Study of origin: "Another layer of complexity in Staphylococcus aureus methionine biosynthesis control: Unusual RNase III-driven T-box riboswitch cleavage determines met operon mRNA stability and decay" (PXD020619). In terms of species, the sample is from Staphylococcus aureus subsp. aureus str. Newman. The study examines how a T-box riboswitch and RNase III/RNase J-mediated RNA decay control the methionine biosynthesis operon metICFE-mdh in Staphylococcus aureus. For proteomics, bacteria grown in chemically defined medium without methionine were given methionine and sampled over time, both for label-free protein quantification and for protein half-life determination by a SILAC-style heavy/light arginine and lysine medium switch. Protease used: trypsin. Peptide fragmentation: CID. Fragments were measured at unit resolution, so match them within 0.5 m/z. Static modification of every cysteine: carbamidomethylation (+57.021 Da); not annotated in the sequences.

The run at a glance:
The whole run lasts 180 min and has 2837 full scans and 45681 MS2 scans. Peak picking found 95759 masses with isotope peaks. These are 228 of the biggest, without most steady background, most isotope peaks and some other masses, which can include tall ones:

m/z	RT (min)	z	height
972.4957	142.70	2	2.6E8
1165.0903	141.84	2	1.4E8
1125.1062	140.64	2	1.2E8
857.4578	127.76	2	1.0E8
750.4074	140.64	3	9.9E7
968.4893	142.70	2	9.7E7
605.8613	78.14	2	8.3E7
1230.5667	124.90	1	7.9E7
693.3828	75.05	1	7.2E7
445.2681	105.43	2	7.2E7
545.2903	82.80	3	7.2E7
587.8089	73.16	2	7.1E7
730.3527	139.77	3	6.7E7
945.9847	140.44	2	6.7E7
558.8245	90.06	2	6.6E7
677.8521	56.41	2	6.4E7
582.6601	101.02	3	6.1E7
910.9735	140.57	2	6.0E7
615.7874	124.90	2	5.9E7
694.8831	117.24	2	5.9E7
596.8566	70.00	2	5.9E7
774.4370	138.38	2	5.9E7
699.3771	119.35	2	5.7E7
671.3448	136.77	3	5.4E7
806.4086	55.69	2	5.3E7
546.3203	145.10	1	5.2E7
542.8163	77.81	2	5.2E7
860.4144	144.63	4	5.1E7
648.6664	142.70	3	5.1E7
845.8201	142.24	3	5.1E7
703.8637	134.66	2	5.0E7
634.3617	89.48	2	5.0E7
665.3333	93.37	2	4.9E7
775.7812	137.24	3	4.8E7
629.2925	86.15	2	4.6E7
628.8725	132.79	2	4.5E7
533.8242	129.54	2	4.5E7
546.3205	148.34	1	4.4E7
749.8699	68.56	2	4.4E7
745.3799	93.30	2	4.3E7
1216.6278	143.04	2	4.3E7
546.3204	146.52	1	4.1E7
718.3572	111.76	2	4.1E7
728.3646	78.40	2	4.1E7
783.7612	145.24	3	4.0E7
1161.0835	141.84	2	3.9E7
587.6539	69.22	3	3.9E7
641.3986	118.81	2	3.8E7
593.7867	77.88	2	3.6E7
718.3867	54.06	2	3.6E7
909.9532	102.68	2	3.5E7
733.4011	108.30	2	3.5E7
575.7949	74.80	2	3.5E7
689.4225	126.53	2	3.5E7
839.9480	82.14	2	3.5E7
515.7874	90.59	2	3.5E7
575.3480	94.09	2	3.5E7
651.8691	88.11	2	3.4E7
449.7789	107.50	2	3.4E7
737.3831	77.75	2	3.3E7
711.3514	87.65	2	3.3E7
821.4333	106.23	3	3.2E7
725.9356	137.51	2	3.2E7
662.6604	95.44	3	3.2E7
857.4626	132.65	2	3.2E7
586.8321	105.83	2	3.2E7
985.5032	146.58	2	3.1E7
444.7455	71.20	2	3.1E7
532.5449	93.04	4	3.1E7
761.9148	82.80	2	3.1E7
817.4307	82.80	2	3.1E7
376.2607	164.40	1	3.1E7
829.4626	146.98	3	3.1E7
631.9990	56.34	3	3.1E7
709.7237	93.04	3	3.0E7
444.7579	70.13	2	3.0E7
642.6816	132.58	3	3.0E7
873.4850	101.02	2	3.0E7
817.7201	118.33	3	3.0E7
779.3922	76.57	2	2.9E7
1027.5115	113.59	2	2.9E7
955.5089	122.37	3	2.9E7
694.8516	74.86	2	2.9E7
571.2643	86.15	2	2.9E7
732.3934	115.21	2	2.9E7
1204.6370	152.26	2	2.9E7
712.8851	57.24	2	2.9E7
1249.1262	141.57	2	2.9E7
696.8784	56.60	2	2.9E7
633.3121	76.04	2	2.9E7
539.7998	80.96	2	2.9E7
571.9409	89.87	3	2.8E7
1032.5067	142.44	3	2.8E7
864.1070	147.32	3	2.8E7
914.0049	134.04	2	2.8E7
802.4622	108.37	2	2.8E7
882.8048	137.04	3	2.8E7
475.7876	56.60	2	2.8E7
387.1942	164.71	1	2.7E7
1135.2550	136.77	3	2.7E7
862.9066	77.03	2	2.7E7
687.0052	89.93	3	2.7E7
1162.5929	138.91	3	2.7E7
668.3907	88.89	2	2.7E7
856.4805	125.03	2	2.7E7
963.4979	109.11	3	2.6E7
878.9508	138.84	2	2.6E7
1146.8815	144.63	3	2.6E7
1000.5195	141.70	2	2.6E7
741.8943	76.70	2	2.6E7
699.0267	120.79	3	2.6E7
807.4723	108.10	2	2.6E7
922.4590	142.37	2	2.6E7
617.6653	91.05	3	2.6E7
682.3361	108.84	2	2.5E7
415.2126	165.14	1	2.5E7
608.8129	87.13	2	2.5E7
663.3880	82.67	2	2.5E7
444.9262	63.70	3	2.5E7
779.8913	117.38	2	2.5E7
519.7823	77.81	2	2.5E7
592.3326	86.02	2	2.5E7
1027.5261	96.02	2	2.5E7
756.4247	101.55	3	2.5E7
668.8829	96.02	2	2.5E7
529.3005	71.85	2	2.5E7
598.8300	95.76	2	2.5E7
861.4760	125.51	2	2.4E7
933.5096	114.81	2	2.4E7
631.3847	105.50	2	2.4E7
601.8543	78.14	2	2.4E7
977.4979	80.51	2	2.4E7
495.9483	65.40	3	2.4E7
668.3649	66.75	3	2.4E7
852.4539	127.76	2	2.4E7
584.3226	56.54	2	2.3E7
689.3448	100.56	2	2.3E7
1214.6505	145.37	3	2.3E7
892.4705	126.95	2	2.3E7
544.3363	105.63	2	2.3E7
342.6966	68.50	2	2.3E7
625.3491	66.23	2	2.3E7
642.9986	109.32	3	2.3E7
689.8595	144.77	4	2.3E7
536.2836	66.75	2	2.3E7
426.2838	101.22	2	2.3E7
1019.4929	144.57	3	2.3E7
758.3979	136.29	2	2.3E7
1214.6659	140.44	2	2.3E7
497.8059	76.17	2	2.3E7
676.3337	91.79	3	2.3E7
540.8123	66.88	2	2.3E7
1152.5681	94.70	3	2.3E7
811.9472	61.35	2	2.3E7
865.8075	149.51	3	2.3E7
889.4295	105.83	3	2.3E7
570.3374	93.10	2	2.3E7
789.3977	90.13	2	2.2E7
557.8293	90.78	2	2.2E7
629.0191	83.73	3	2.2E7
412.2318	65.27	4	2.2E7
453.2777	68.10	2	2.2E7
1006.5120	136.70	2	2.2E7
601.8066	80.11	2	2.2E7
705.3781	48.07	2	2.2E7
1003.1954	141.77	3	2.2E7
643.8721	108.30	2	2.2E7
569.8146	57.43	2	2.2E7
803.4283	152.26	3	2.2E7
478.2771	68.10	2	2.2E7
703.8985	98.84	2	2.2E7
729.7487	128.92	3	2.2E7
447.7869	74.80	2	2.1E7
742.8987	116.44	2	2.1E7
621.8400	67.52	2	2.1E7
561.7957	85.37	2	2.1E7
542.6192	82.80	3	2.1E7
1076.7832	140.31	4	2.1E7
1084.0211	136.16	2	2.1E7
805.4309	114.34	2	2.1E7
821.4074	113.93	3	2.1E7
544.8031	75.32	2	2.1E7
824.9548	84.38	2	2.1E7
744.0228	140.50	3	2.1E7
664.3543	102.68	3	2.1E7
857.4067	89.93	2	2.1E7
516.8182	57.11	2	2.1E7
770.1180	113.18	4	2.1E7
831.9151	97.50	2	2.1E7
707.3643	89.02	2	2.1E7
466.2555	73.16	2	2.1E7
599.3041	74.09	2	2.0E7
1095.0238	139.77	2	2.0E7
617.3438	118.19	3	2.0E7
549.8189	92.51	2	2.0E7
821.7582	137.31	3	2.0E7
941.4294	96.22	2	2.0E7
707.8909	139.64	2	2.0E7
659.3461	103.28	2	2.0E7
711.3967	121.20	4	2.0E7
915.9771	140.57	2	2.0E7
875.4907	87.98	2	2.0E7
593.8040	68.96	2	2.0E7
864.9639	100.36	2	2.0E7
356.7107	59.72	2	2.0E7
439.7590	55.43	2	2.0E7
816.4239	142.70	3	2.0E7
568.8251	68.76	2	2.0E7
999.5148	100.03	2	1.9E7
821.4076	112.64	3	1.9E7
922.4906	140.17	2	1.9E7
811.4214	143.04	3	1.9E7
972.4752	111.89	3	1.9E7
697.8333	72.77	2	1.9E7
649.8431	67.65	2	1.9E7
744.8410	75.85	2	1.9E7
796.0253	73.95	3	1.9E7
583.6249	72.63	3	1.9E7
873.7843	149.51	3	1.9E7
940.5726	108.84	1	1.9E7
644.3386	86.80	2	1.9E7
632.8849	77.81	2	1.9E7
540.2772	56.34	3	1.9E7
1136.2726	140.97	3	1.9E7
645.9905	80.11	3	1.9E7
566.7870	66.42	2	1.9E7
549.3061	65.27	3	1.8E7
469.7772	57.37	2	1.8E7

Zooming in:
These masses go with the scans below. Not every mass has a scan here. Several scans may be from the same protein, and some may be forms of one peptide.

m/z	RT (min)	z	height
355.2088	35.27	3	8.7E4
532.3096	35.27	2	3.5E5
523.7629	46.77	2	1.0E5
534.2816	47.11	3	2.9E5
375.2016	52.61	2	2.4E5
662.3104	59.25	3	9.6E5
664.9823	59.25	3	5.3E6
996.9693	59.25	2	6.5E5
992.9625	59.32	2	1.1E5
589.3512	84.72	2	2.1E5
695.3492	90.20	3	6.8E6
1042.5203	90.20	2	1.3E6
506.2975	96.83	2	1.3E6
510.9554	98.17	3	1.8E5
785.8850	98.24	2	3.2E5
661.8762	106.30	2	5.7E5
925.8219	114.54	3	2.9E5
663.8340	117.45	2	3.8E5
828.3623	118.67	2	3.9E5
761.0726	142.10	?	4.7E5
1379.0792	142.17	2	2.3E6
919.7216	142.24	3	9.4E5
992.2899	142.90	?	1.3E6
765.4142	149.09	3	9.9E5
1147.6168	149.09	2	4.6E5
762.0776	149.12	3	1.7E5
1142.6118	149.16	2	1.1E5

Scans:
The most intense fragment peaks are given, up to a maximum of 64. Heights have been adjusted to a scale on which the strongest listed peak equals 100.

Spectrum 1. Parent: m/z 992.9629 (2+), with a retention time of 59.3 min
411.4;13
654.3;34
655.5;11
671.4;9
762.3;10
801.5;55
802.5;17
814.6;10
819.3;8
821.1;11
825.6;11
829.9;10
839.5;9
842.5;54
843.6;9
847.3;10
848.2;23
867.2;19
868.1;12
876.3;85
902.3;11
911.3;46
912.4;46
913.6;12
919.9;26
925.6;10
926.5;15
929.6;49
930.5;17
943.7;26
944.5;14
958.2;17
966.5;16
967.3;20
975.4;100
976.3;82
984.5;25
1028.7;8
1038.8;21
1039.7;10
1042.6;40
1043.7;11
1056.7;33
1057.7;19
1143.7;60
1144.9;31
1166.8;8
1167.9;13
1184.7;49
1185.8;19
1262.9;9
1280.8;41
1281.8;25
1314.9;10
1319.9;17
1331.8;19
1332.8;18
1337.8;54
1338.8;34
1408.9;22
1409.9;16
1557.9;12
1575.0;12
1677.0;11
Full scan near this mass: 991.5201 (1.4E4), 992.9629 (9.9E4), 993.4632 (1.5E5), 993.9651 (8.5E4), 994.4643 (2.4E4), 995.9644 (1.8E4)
Peak annotations:
  411.4 y3
  654.3 y6
  801.5 y7
  929.6 y8
  1042.6 y9
  1143.7 y10
  1280.8 y11
  1337.8 y12
  1408.9 y13
  819.3 y15^2
  876.3 y17^2
  842.5 b9
  943.7 b10
  1056.7 b11
  1184.7 b12
  1331.8 b13
  925.6 b10-H2O
  926.5 b10-NH3
  1557.9 b16-NH3
  655.5 y6 iso1
  802.5 y7 iso1
  843.6 b9 iso1
  930.5 y8 iso1
  944.5 b10 iso1
  1043.7 y9 iso1
  1057.7 b11 iso1
  1144.9 y10 iso1
  1185.8 b12 iso1
  1281.8 y11 iso1
  1332.8 b13 iso1
  1338.8 y12 iso1
  1409.9 y13 iso1
Peptide candidates:
* FSGGNNAGHTIQFGGETYK (firm)
Protein: Adenylosuccinate synthetase (purA, P65884)

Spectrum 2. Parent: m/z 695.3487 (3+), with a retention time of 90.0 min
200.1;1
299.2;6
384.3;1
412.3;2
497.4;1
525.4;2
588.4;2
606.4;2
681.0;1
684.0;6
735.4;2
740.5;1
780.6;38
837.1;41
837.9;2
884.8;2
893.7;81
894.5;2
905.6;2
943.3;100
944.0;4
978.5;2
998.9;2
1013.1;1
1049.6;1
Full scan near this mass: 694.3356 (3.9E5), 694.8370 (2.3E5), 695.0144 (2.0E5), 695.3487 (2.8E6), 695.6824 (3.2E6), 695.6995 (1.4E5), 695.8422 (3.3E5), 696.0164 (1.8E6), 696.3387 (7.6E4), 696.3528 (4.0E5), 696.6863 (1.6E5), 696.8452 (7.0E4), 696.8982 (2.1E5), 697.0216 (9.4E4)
Peak annotations:
  735.4 y5
  978.5 y7
  780.6 y12^2
  837.1 y13^2
  893.7 y14^2
  943.3 y15^2
  299.2 b3
  412.3 b4
  588.4 y4-H2O
Peptide candidates:
* AQVILPYHLAQDEYEER[Label:13C(6)15N(4)] (firm)
Protein: Adenylosuccinate synthetase (purA, P65884)

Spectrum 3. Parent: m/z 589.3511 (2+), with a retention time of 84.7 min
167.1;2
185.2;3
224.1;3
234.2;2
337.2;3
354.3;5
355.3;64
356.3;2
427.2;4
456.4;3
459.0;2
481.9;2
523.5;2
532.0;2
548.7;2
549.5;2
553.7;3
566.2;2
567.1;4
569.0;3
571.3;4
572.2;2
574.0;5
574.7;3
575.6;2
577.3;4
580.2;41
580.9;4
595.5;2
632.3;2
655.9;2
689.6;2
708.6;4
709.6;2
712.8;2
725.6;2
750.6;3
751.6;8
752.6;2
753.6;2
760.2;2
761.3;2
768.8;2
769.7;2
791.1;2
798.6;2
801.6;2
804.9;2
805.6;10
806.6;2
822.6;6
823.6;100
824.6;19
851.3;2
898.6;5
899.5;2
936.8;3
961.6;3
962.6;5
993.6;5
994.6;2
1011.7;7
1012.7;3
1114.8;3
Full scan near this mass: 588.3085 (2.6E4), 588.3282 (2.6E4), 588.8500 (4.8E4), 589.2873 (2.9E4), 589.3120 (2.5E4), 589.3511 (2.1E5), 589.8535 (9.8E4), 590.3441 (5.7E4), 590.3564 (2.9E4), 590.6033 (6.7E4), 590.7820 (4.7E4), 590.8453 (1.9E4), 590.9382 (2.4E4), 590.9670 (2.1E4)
Peak annotations:
  185.2 y1
  355.3 y3
  751.6 y7
  898.6 y8
  1011.7 y9
  427.2 b3
  595.5 b5
  708.6 b6
  823.6 b7
  936.8 b8
  337.2 y3-H2O
  805.6 b7-H2O
  580.2 prec-H2O^2
  356.3 y3 iso1
  709.6 b6 iso1
  752.6 y7 iso1
  824.6 b7 iso1
  899.5 y8 iso1
  1012.7 y9 iso1
Peptide candidates:
* R[Label:13C(6)15N(4)]IFPAIDIGR[Label:13C(6)15N(4)] (firm)
Protein: Transcription termination factor Rho (rho, A0A0H3KHZ8)

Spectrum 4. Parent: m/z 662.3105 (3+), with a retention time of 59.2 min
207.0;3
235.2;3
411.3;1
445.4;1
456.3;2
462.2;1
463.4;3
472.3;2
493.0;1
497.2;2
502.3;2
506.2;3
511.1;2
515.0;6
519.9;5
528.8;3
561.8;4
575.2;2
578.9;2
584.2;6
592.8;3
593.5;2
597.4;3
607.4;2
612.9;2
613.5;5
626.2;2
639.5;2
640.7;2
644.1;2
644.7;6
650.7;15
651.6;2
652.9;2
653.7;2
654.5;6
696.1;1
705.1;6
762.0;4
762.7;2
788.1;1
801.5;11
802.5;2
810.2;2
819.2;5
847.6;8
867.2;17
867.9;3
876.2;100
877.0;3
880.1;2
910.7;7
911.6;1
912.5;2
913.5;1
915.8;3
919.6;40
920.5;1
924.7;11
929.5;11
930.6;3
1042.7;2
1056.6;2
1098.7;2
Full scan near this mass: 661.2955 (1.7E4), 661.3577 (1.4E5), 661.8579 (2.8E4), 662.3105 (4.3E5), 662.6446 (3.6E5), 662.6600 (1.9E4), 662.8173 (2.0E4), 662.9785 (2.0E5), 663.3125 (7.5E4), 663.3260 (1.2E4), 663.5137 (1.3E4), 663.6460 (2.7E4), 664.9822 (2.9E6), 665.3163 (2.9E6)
The same neutral mass as scan 1, in a different charge state and at about the same time. Shared peaks include scan 1's y6, y7, y8, y9, y15^2 and y17^2.
Peak annotations:
  597.4 y5
  654.5 y6
  801.5 y7
  929.5 y8
  1042.7 y9
  762.0 y14^2
  819.2 y15^2
  847.6 y16^2
  876.2 y17^2
  919.6 y18^2
  235.2 b2
  472.3 b10^2
  528.8 b11^2
  592.8 b12^2
  912.5 y8-NH3
  867.2 y17-H2O^2
  802.5 y7 iso1
  913.5 y8-NH3 iso1
  930.6 y8 iso1
Peptide candidates:
* FSGGNNAGHTIQFGGETYK (firm)
Protein: Adenylosuccinate synthetase (purA, P65884)

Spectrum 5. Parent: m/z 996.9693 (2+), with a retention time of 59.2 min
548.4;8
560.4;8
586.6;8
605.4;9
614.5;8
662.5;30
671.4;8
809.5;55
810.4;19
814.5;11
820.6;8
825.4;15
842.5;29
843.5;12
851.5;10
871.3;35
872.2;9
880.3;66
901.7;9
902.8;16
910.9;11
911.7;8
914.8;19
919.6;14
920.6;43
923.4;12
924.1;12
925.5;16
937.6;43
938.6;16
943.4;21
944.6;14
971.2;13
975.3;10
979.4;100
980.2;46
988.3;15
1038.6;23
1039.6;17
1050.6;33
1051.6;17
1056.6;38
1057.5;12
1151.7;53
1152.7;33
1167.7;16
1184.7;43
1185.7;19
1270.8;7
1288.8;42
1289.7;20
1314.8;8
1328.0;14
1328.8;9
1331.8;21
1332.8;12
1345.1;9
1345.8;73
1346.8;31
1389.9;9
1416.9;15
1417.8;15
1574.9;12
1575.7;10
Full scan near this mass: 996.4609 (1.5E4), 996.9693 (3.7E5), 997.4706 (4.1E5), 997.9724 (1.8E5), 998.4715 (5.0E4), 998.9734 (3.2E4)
Relative to scan 1, the neutral mass is about 8.01 Da heavier. Shared peaks include that scan's b9, b10, b11, b12 and b13. Moved by the same mass: that scan's y6 to 662.5, y7 to 809.5, y8 to 937.6, y9 to 1050.6, y10 to 1151.7.
Peak annotations:
  548.4 y4
  605.4 y5
  662.5 y6
  809.5 y7
  937.6 y8
  1050.6 y9
  1151.7 y10
  1288.8 y11
  1345.8 y12
  1416.9 y13
  851.5 y16^2
  880.3 y17^2
  842.5 b9
  943.4 b10
  1056.6 b11
  1184.7 b12
  1331.8 b13
  1574.9 b16
  919.6 y8-H2O
  1270.8 y11-H2O
  825.4 b9-NH3
  925.5 b10-H2O
  1038.6 b11-H2O
  1167.7 b12-NH3
  1314.8 b13-NH3
  988.3 prec-H2O^2
  810.4 y7 iso1
  843.5 b9 iso1
  938.6 y8 iso1
  944.6 b10 iso1
  1051.6 y9 iso1
  1057.5 b11 iso1
  1152.7 y10 iso1
  1185.7 b12 iso1
  1289.7 y11 iso1
  1332.8 b13 iso1
  1346.8 y12 iso1
  1575.7 b16 iso1
Peptide candidates:
* FSGGNNAGHTIQFGGETYK[Label:13C(6)15N(2)] (firm)
Protein: Adenylosuccinate synthetase (purA, P65884)

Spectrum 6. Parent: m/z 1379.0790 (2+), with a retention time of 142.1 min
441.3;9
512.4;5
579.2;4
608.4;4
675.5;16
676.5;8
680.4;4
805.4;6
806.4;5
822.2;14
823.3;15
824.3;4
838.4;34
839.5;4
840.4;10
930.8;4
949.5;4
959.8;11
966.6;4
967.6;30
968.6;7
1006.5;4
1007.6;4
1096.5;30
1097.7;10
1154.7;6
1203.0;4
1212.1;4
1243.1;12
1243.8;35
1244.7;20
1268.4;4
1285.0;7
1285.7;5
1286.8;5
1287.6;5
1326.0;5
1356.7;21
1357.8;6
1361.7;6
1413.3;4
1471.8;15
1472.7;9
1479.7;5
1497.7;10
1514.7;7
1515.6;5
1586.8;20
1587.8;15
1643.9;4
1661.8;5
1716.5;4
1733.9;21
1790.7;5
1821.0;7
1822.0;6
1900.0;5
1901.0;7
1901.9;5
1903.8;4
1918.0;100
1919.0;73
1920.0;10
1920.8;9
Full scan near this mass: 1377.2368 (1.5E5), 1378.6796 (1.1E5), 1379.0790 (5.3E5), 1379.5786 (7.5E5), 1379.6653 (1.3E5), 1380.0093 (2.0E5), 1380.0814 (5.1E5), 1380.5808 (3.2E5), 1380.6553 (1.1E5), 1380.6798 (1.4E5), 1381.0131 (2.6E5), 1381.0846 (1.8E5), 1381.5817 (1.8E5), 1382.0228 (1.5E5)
Peak annotations:
  441.3 y4
  512.4 y5
  675.5 y6
  838.4 y7
  967.6 y8
  1096.5 y9
  1243.8 y10
  1356.7 y11
  1471.8 y12
  1586.8 y13
  1733.9 y14
  1821.0 y15
  1918.0 y16
  959.8 y16^2
  579.2 b5
  680.4 b6
  840.4 b7
  1514.7 b13
  1661.8 b14
  1790.7 b15
  949.5 y8-H2O
  1900.0 y16-H2O
  1901.0 y16-NH3
  822.2 b7-H2O
  823.3 b7-NH3
  1006.5 b9-H2O
  1497.7 b13-NH3
  1643.9 b14-H2O
  676.5 y6 iso1
  824.3 b7-NH3 iso1
  839.5 y7 iso1
  968.6 y8 iso1
  1097.7 y9 iso1
  1244.7 y10 iso1
  1357.8 y11 iso1
  1472.7 y12 iso1
  1515.6 b13 iso1
  1587.8 y13 iso1
  1822.0 y15 iso1
  1919.0 y16 iso1
Peptide candidates:
* GMFNETCPSFDDIFEEYYAAGQR[Label:13C(6)15N(4)] (firm)
Protein: Adenylosuccinate synthetase (purA, P65884)

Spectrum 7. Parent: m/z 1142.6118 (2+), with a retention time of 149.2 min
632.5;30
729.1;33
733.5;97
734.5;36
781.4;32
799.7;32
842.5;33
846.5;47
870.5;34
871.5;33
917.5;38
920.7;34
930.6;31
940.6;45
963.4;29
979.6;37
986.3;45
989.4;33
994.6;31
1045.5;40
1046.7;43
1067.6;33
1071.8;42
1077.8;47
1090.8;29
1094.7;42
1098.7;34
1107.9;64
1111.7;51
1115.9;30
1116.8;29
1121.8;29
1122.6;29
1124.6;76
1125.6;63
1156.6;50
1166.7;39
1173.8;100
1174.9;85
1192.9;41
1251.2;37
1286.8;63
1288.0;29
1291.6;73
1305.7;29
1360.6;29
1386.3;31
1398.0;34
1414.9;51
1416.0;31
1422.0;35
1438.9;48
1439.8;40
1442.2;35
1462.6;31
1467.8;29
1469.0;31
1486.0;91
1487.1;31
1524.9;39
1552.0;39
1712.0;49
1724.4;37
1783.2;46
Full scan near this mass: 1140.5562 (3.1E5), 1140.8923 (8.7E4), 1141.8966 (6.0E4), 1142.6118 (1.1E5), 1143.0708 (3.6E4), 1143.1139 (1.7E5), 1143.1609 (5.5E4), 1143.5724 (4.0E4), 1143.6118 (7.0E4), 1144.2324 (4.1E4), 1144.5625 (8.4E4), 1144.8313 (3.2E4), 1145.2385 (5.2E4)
Peak annotations:
  632.5 y5
  733.5 y6
  846.5 y7
  917.5 y8
  1173.8 y10
  1286.8 y11
  1414.9 y12
  1486.0 y13
  870.5 b9
  1111.7 b11
  1438.9 b14
  1552.0 b15
  734.5 y6 iso1
  1174.9 y10 iso1
  1288.0 y11 iso1
  1416.0 y12 iso1
  1439.8 b14 iso1
  1487.1 y13 iso1
Peptide candidates:
* GVTVEEAIAQLQQAITEQLSR (good)
Protein: Cyclic-di-AMP phosphodiesterase (NWMN_0013, A0A0H3K601)

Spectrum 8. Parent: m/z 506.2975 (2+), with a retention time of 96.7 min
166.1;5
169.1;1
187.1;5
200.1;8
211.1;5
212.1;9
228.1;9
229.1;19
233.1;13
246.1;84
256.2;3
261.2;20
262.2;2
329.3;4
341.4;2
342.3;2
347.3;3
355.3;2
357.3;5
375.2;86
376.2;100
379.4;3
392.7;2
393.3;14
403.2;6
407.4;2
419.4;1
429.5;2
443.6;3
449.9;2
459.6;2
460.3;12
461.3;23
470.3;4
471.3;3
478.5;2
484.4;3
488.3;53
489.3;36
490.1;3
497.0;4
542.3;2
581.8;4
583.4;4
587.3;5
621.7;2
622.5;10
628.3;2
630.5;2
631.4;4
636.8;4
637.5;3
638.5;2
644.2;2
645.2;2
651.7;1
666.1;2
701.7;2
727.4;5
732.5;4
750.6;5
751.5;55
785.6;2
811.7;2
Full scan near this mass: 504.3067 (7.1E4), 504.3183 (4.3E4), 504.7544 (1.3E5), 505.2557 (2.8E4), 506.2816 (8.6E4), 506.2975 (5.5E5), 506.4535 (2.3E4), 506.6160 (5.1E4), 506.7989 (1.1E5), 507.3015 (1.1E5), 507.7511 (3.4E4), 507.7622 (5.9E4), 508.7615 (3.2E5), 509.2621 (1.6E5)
Against scan 3, the neutral mass is about 166.11 Da lighter. Recurring here: that scan's y7. Shifted by that mass: that scan's b3 to 261.2 (b2 here), b6 to 542.3 (b5 here).
Peak annotations:
  470.3 y4
  583.4 y5
  751.5 y7
  376.2 y7^2
  449.9 y8^2
  261.2 b2
  542.3 b5
  233.1 a2
Peptide candidates:
* IFPAIDIGR[Label:13C(6)15N(4)] (good)
Protein: Transcription termination factor Rho (rho, A0A0H3KHZ8)

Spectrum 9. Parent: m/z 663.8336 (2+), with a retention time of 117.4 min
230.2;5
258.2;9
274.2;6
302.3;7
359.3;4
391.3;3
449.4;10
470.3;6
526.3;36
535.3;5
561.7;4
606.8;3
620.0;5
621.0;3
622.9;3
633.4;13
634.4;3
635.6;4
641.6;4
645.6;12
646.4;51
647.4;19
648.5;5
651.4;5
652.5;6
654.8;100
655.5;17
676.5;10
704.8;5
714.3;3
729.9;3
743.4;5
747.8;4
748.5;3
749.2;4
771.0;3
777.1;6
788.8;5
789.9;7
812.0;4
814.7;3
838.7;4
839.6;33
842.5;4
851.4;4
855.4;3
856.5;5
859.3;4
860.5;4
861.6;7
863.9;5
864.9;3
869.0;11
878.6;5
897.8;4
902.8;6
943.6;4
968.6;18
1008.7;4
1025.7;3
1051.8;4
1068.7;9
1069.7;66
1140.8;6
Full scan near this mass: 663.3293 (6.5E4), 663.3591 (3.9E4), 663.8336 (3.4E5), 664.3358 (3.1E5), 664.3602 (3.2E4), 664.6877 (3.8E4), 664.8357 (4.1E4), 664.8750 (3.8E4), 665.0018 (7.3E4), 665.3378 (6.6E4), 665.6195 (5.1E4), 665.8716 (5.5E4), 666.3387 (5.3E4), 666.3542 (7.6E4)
Peak annotations:
  302.3 y2
  449.4 y3
  676.5 y5
  839.6 y6
  968.6 y7
  1069.7 y8
  535.3 y8^2
  1140.8 y9
  258.2 b2
  359.3 b3
  651.4 b5
  878.6 b7
  1025.7 b8
  526.3 y8-H2O^2
  470.3 b4-H2O
  633.4 b5-H2O
  860.5 b7-H2O
  861.6 b7-NH3
  230.2 a2
  654.8 prec-H2O^2
  634.4 b5-H2O iso1
Peptide candidates:
* WATEYNIFFK[Label:13C(6)15N(2)] (firm)
Protein: Cyclic-di-AMP phosphodiesterase (NWMN_0013, A0A0H3K601)

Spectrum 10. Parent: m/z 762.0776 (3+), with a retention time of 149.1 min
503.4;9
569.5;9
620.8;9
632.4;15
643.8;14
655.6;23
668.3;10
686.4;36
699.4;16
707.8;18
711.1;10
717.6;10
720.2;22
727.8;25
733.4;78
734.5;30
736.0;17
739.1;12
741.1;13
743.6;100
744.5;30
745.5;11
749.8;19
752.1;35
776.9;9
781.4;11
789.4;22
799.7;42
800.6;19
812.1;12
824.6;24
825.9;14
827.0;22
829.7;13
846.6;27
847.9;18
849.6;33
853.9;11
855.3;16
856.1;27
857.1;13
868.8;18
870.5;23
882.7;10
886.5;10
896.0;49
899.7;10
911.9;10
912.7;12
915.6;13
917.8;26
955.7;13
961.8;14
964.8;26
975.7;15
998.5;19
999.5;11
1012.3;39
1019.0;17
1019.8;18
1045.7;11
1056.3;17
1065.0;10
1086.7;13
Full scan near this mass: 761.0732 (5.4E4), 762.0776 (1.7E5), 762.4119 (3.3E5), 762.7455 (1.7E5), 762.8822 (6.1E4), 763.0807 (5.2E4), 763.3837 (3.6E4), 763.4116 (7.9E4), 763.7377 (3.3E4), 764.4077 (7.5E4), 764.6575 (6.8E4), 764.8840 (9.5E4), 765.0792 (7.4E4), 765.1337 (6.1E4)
Same neutral mass as scan 7, in a different charge state and at about the same time. Shared peaks include that scan's b9, y5, y6 and y7.
Peak annotations:
  503.4 y4
  632.4 y5
  733.4 y6
  846.6 y7
  1045.7 y9
  743.6 y13^2
  964.8 y17^2
  1065.0 y19^2
  686.4 b7
  870.5 b9
  998.5 b10
  720.2 b14^2
  1012.3 b19^2
  799.7 b8 or y14^2
  955.7 b18^2 or y17-H2O^2
  734.5 y6 iso1
  999.5 b10 iso1
Peptide candidates:
* GVTVEEAIAQLQQAITEQLSR (firm)
Protein: Cyclic-di-AMP phosphodiesterase (NWMN_0013, A0A0H3K601)

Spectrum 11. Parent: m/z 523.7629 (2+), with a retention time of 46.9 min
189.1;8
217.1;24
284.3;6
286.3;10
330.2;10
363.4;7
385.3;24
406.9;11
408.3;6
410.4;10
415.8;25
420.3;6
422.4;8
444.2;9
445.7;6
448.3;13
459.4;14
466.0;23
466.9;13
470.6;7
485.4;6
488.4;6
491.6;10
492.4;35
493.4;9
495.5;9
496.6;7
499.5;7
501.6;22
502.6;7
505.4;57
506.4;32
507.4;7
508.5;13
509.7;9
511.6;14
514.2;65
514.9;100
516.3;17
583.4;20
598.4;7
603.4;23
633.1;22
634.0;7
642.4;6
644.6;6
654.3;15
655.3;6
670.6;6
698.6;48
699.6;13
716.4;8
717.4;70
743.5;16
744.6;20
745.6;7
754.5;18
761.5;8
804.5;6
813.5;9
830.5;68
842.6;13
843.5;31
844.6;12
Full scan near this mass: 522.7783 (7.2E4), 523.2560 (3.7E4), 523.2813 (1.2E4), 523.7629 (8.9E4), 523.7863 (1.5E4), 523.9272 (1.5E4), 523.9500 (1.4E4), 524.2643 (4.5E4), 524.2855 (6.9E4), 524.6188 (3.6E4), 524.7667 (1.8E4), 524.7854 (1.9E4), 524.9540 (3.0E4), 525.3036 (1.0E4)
Peak annotations:
  286.3 y2
  385.3 y3
  516.3 y4
  603.4 y5
  717.4 y6
  830.5 y7
  415.8 y7^2
  217.1 b2
  330.2 b3
  444.2 b4
  761.5 b7
  813.5 y7-NH3
  743.5 b7-H2O
  514.9 prec-H2O^2
Peptide candidates:
* SEINSMVTR[Label:13C(6)15N(4)] (firm)
Protein: Cyclic-di-AMP phosphodiesterase (NWMN_0013, A0A0H3K601)

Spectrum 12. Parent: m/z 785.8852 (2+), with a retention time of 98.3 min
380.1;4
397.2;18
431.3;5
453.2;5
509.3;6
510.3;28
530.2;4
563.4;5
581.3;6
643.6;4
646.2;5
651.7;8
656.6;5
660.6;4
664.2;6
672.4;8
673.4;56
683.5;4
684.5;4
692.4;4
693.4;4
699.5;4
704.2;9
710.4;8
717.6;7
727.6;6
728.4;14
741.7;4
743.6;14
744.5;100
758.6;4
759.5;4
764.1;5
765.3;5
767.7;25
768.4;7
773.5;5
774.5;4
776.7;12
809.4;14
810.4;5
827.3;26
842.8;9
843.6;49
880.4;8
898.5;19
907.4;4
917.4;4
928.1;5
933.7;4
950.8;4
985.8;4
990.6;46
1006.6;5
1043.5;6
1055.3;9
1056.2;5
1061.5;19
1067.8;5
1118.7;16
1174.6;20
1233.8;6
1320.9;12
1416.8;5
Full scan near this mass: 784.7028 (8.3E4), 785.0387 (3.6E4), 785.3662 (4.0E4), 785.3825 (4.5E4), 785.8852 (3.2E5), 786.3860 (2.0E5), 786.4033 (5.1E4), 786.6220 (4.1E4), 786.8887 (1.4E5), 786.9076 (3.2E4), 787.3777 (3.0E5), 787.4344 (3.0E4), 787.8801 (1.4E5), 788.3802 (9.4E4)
Peak annotations:
  397.2 y3
  510.3 y4
  673.4 y5
  744.5 y6
  843.6 y7
  990.6 y8
  1118.7 y9
  1233.8 y10
  1320.9 y11
  453.2 b4
  581.3 b5
  728.4 b6
  827.3 b7
  898.5 b8
  1061.5 b9
  1174.6 b10
  1416.8 b12
  563.4 b5-H2O
  710.4 b6-H2O
  809.4 b7-H2O
  880.4 b8-H2O
  1043.5 b9-H2O
  776.7 prec-H2O^2
Peptide candidates:
* YSSDQFVAYLNQK[Label:13C(6)15N(2)] (firm)
Protein: Cyclic-di-AMP phosphodiesterase (NWMN_0013, A0A0H3K601)

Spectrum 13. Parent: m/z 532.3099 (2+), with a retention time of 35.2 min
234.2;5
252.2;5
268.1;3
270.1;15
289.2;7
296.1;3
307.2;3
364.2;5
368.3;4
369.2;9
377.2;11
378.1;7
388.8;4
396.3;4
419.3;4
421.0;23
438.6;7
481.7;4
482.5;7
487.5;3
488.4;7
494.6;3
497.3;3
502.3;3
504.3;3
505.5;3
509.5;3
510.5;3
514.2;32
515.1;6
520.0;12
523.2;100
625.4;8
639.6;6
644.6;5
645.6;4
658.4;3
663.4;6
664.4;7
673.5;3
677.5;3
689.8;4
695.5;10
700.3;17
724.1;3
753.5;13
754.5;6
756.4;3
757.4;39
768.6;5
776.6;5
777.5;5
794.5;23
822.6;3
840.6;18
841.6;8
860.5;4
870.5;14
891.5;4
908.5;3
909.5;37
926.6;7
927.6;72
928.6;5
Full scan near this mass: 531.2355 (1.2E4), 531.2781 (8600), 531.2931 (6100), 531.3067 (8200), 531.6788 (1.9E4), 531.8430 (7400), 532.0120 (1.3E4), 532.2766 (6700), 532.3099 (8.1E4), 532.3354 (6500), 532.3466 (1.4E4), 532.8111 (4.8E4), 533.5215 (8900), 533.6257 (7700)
Peak annotations:
  270.1 y2
  369.2 y3
  700.3 y6
  757.4 y7
  870.5 y8
  927.6 y9
  307.2 b3
  364.2 b4
  695.5 b7
  794.5 b8
  909.5 b9
  252.2 y2-H2O
  289.2 b3-H2O
  677.5 b7-H2O
  776.6 b8-H2O
  777.5 b8-NH3
  891.5 b9-H2O
  504.3 a6
  523.2 prec-H2O^2
  928.6 y9 iso1
Peptide candidates:
* K[Label:13C(6)15N(2)]GIGPAYVDK[Label:13C(6)15N(2)] (firm)
Protein: Adenylosuccinate synthetase (purA, P65884)

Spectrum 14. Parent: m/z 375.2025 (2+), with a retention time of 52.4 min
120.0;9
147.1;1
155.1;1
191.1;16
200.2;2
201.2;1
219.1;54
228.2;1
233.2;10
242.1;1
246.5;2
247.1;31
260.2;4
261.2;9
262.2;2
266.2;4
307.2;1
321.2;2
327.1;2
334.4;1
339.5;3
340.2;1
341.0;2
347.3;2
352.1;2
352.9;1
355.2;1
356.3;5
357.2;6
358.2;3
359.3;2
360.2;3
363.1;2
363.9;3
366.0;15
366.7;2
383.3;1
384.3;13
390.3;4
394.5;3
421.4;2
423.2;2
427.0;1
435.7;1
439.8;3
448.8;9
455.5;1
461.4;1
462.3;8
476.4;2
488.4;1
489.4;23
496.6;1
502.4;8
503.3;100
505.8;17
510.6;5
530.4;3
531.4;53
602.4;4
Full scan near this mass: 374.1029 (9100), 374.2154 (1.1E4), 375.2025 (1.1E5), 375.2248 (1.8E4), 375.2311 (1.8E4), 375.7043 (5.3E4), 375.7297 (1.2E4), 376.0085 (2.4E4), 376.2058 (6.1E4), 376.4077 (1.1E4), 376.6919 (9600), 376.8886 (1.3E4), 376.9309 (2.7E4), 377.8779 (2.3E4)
Peak annotations:
  384.3 y4
  531.4 y5
  266.2 y5^2
  219.1 b2
  191.1 a2
  120.0 immonium F
Peptide candidates:
* AFFGAAR[Label:13C(6)15N(4)] (good)
Protein: Transcription termination factor Rho (rho, A0A0H3KHZ8)

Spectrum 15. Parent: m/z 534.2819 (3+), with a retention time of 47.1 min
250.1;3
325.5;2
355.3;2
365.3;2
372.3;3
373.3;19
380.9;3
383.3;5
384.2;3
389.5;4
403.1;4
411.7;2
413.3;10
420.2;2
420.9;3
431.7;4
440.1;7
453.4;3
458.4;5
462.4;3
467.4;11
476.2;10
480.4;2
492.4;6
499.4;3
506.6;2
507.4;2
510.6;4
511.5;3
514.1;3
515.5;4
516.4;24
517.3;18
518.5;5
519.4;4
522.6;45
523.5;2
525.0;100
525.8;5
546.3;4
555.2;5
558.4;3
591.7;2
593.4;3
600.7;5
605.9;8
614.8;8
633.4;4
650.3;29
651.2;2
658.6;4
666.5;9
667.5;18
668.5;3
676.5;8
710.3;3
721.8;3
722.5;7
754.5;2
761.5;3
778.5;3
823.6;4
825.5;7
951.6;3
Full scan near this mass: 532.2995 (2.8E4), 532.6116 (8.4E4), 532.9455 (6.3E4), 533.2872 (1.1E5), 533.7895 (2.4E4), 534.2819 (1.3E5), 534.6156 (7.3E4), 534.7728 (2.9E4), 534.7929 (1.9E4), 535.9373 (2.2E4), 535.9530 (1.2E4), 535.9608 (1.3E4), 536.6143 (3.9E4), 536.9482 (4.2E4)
Peak annotations:
  373.3 y3
  650.3 y5
  778.5 y6
  250.1 b2
  492.4 b4
  593.4 b5
  722.5 b6
  823.6 b7
  951.6 b8
  476.2 b8^2
  667.5 y11-H2O^2
  467.4 b8-H2O^2
  605.9 b10-H2O^2
  651.2 y5 iso1
Peptide candidates:
* IK[Label:13C(6)15N(2)]LETETQNYSTR[Label:13C(6)15N(4)] (firm)
Protein: Transcription termination factor Rho (rho, A0A0H3KHZ8)

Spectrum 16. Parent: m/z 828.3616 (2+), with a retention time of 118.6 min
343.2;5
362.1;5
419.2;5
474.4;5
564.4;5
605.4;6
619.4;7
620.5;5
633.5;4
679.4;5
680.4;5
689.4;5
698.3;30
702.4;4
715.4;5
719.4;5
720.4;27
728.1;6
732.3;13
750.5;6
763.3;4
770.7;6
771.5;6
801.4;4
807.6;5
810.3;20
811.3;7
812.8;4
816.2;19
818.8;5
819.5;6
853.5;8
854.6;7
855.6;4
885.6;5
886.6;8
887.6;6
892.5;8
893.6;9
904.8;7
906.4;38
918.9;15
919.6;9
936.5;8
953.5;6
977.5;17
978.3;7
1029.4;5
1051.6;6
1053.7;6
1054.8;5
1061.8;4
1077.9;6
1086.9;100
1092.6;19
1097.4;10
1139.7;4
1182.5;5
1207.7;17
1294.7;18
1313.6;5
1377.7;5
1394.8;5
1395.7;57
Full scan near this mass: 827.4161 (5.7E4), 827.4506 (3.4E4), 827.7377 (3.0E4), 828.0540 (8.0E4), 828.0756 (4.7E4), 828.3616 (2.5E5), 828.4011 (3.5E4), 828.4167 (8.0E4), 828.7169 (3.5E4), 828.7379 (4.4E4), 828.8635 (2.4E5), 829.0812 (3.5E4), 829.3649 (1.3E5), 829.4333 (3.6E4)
Peak annotations:
  343.2 y3
  474.4 y4
  605.4 y5
  720.4 y6
  906.4 y7
  977.5 y8
  1092.6 y9
  1207.7 y10
  1294.7 y11
  1395.7 y12
  698.3 y12^2
  564.4 b5
  679.4 b6
  750.5 b7
  936.5 b8
  1051.6 b9
  1182.5 b10
  1313.6 b11
  702.4 y6-H2O
  1377.7 y12-H2O
  732.3 b7-H2O
  819.5 prec-H2O^2
  978.3 y8 iso1
Peptide candidates:
* FITSDDAWDMMTSK[Label:13C(6)15N(2)] (firm)
Protein: Cyclic-di-AMP phosphodiesterase (NWMN_0013, A0A0H3K601)

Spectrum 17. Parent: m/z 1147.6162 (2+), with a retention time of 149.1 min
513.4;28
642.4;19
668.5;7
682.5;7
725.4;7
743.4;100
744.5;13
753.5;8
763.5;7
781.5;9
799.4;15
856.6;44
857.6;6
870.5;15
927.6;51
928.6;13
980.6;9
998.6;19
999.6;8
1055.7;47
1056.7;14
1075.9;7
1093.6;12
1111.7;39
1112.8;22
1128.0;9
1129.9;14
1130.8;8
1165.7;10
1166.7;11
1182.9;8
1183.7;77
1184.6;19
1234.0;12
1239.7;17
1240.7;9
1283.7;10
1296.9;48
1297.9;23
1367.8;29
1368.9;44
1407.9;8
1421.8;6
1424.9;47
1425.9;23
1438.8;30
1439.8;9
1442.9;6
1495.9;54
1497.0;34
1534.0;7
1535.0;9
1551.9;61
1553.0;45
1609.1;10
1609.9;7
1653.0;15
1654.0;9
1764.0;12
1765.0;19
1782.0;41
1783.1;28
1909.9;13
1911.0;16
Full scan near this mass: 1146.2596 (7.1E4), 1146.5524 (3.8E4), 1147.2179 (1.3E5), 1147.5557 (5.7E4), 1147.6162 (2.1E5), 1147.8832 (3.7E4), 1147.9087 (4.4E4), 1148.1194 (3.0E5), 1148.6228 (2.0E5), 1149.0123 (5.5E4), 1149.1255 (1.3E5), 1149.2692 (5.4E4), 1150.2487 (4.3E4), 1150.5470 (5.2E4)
Compared with scan 10, the neutral mass is about 10.01 Da heavier. The peaks in common include that scan's b9 and b10. Moved by the same mass: that scan's y4 to 513.4, y5 to 642.4, y6 to 743.4, y7 to 856.6, y9 to 1055.7.
Peak annotations:
  513.4 y4
  642.4 y5
  743.4 y6
  856.6 y7
  927.6 y8
  1055.7 y9
  1183.7 y10
  1296.9 y11
  1424.9 y12
  1495.9 y13
  1609.1 y14
  799.4 b8
  870.5 b9
  998.6 b10
  1111.7 b11
  1239.7 b12
  1367.8 b13
  1438.8 b14
  1551.9 b15
  1653.0 b16
  1782.0 b17
  1909.9 b18
  725.4 y6-H2O
  1165.7 y10-H2O
  1166.7 y10-NH3
  1407.9 y12-NH3
  668.5 b7-H2O
  781.5 b8-H2O
  980.6 b10-H2O
  1093.6 b11-H2O
  1421.8 b14-NH3
  1534.0 b15-H2O
  1535.0 b15-NH3
  1764.0 b17-H2O
  1765.0 b17-NH3
  744.5 y6 iso1
  857.6 y7 iso1
  928.6 y8 iso1
  999.6 b10 iso1
  1056.7 y9 iso1
  1112.8 b11 iso1
  1184.6 y10 iso1
  1240.7 b12 iso1
  1297.9 y11 iso1
  1425.9 y12 iso1
  1439.8 b14 iso1
  1497.0 y13 iso1
  1553.0 b15 iso1
  1609.9 y14 iso1
  1654.0 b16 iso1
  1783.1 b17 iso1
  1911.0 b18 iso1
Peptide candidates:
* GVTVEEAIAQLQQAITEQLSR[Label:13C(6)15N(4)] (firm)
Protein: Cyclic-di-AMP phosphodiesterase (NWMN_0013, A0A0H3K601)

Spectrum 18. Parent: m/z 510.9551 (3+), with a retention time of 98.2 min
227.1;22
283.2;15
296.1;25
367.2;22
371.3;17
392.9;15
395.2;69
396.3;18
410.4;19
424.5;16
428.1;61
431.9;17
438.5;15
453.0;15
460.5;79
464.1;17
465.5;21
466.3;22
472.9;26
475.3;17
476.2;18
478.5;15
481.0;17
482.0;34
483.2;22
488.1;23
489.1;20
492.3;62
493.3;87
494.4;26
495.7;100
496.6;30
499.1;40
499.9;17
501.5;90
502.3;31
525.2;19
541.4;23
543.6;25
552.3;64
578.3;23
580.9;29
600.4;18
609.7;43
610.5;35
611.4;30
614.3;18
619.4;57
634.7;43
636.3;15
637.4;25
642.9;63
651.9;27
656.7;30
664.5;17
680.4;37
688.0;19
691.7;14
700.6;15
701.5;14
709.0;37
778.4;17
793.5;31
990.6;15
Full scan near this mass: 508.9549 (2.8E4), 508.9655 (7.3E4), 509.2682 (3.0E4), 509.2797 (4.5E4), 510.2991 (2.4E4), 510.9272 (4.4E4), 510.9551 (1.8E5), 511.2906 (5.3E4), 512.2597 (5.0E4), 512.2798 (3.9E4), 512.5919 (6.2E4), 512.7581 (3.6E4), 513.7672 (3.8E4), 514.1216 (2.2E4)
Peak annotations:
  371.3 y3
  428.1 y4
  541.4 y5
  634.7 y13^2
  492.3 b4
  460.5 b9^2
  990.6 b10
  495.7 b10^2
  552.3 b11^2
  580.9 b12^2
  475.3 b4-NH3
Peptide candidates:
* R[Label:13C(6)15N(4)]PDLDAIGAAIGVSR[Label:13C(6)15N(4)] (firm)
Protein: Cyclic-di-AMP phosphodiesterase (NWMN_0013, A0A0H3K601)

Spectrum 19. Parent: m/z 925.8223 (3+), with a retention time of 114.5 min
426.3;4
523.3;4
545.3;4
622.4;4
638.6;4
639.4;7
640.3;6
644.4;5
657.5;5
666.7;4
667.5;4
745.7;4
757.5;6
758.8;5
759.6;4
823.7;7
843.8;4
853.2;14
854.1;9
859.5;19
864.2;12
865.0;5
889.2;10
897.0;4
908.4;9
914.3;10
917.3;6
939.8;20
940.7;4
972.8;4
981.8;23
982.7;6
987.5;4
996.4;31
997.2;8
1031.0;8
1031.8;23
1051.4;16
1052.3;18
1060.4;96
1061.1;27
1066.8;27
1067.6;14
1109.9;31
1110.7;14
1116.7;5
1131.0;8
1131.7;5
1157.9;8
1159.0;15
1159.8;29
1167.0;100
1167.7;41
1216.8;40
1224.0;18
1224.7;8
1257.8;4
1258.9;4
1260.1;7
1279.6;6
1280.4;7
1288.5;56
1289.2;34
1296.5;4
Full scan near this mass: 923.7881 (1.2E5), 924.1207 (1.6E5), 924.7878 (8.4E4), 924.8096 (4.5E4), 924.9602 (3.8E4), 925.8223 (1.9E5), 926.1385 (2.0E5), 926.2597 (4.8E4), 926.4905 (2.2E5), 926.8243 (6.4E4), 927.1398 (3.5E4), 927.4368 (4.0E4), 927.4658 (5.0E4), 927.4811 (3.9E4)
Peak annotations:
  889.2 y18^2
  939.8 y19^2
  996.4 y20^2
  1060.4 y21^2
  1109.9 y22^2
  1167.0 y23^2
  1288.5 y26^2
  859.5 y26^3
  657.5 b7
  622.4 y6-NH3
  1157.9 y23-H2O^2
  426.3 b5-H2O
Peptide candidates:
* SLGSVNVQLTMEALGGGGHLTNAATQLK[Label:13C(6)15N(2)] (good)
Protein: Cyclic-di-AMP phosphodiesterase (NWMN_0013, A0A0H3K601)

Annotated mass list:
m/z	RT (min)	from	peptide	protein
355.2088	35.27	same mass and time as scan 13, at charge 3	K[Label:13C(6)15N(2)]GIGPAYVDK[Label:13C(6)15N(2)]	purA
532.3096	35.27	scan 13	K[Label:13C(6)15N(2)]GIGPAYVDK[Label:13C(6)15N(2)]	purA
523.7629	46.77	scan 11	SEINSMVTR[Label:13C(6)15N(4)]	Cyclic-di-AMP phosphodiesterase (A0A0H3K601)
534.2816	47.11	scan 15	IK[Label:13C(6)15N(2)]LETETQNYSTR[Label:13C(6)15N(4)]	rho
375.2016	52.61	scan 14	AFFGAAR[Label:13C(6)15N(4)]	rho
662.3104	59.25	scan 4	FSGGNNAGHTIQFGGETYK	purA
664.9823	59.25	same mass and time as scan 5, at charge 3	FSGGNNAGHTIQFGGETYK[Label:13C(6)15N(2)]	purA
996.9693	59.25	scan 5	FSGGNNAGHTIQFGGETYK[Label:13C(6)15N(2)]	purA
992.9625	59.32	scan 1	FSGGNNAGHTIQFGGETYK	purA
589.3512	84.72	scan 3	R[Label:13C(6)15N(4)]IFPAIDIGR[Label:13C(6)15N(4)]	rho
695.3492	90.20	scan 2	AQVILPYHLAQDEYEER[Label:13C(6)15N(4)]	purA
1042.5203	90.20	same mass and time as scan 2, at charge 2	AQVILPYHLAQDEYEER[Label:13C(6)15N(4)]	purA
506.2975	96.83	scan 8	IFPAIDIGR[Label:13C(6)15N(4)]	rho
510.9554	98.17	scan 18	R[Label:13C(6)15N(4)]PDLDAIGAAIGVSR[Label:13C(6)15N(4)]	Cyclic-di-AMP phosphodiesterase (A0A0H3K601)
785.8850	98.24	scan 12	YSSDQFVAYLNQK[Label:13C(6)15N(2)]	Cyclic-di-AMP phosphodiesterase (A0A0H3K601)
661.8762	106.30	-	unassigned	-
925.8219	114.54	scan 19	SLGSVNVQLTMEALGGGGHLTNAATQLK[Label:13C(6)15N(2)]	Cyclic-di-AMP phosphodiesterase (A0A0H3K601)
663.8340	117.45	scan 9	WATEYNIFFK[Label:13C(6)15N(2)]	Cyclic-di-AMP phosphodiesterase (A0A0H3K601)
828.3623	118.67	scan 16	FITSDDAWDMMTSK[Label:13C(6)15N(2)]	Cyclic-di-AMP phosphodiesterase (A0A0H3K601)
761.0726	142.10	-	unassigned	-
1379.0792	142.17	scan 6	GMFNETCPSFDDIFEEYYAAGQR[Label:13C(6)15N(4)]	purA
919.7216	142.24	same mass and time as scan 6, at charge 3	GMFNETCPSFDDIFEEYYAAGQR[Label:13C(6)15N(4)]	purA
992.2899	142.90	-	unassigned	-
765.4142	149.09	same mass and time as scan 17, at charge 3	GVTVEEAIAQLQQAITEQLSR[Label:13C(6)15N(4)]	Cyclic-di-AMP phosphodiesterase (A0A0H3K601)
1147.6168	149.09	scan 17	GVTVEEAIAQLQQAITEQLSR[Label:13C(6)15N(4)]	Cyclic-di-AMP phosphodiesterase (A0A0H3K601)
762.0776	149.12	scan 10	GVTVEEAIAQLQQAITEQLSR	Cyclic-di-AMP phosphodiesterase (A0A0H3K601)
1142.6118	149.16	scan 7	GVTVEEAIAQLQQAITEQLSR	Cyclic-di-AMP phosphodiesterase (A0A0H3K601)

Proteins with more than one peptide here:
- Scans 1, 2, 4, 5, 6 and 13: 4 peptides of Adenylosuccinate synthetase (purA, P65884). These scans cover residues 33-51, 102-118, 130-139 and 173-195 of its 427 residues.
- Scans 3, 8, 14 and 15: 4 peptides of Transcription termination factor Rho (rho, A0A0H3KHZ8). These scans cover residues 156-168, 308-314 and 362-371 of its 438 residues.
- Scans 7, 9, 10, 11, 12, 16, 17, 18 and 19: 7 peptides of Cyclic-di-AMP phosphodiesterase (NWMN_0013, A0A0H3K601). These scans cover residues 196-204, 209-218, 220-232, 345-359, 398-411 and 603-651 of its 655 residues.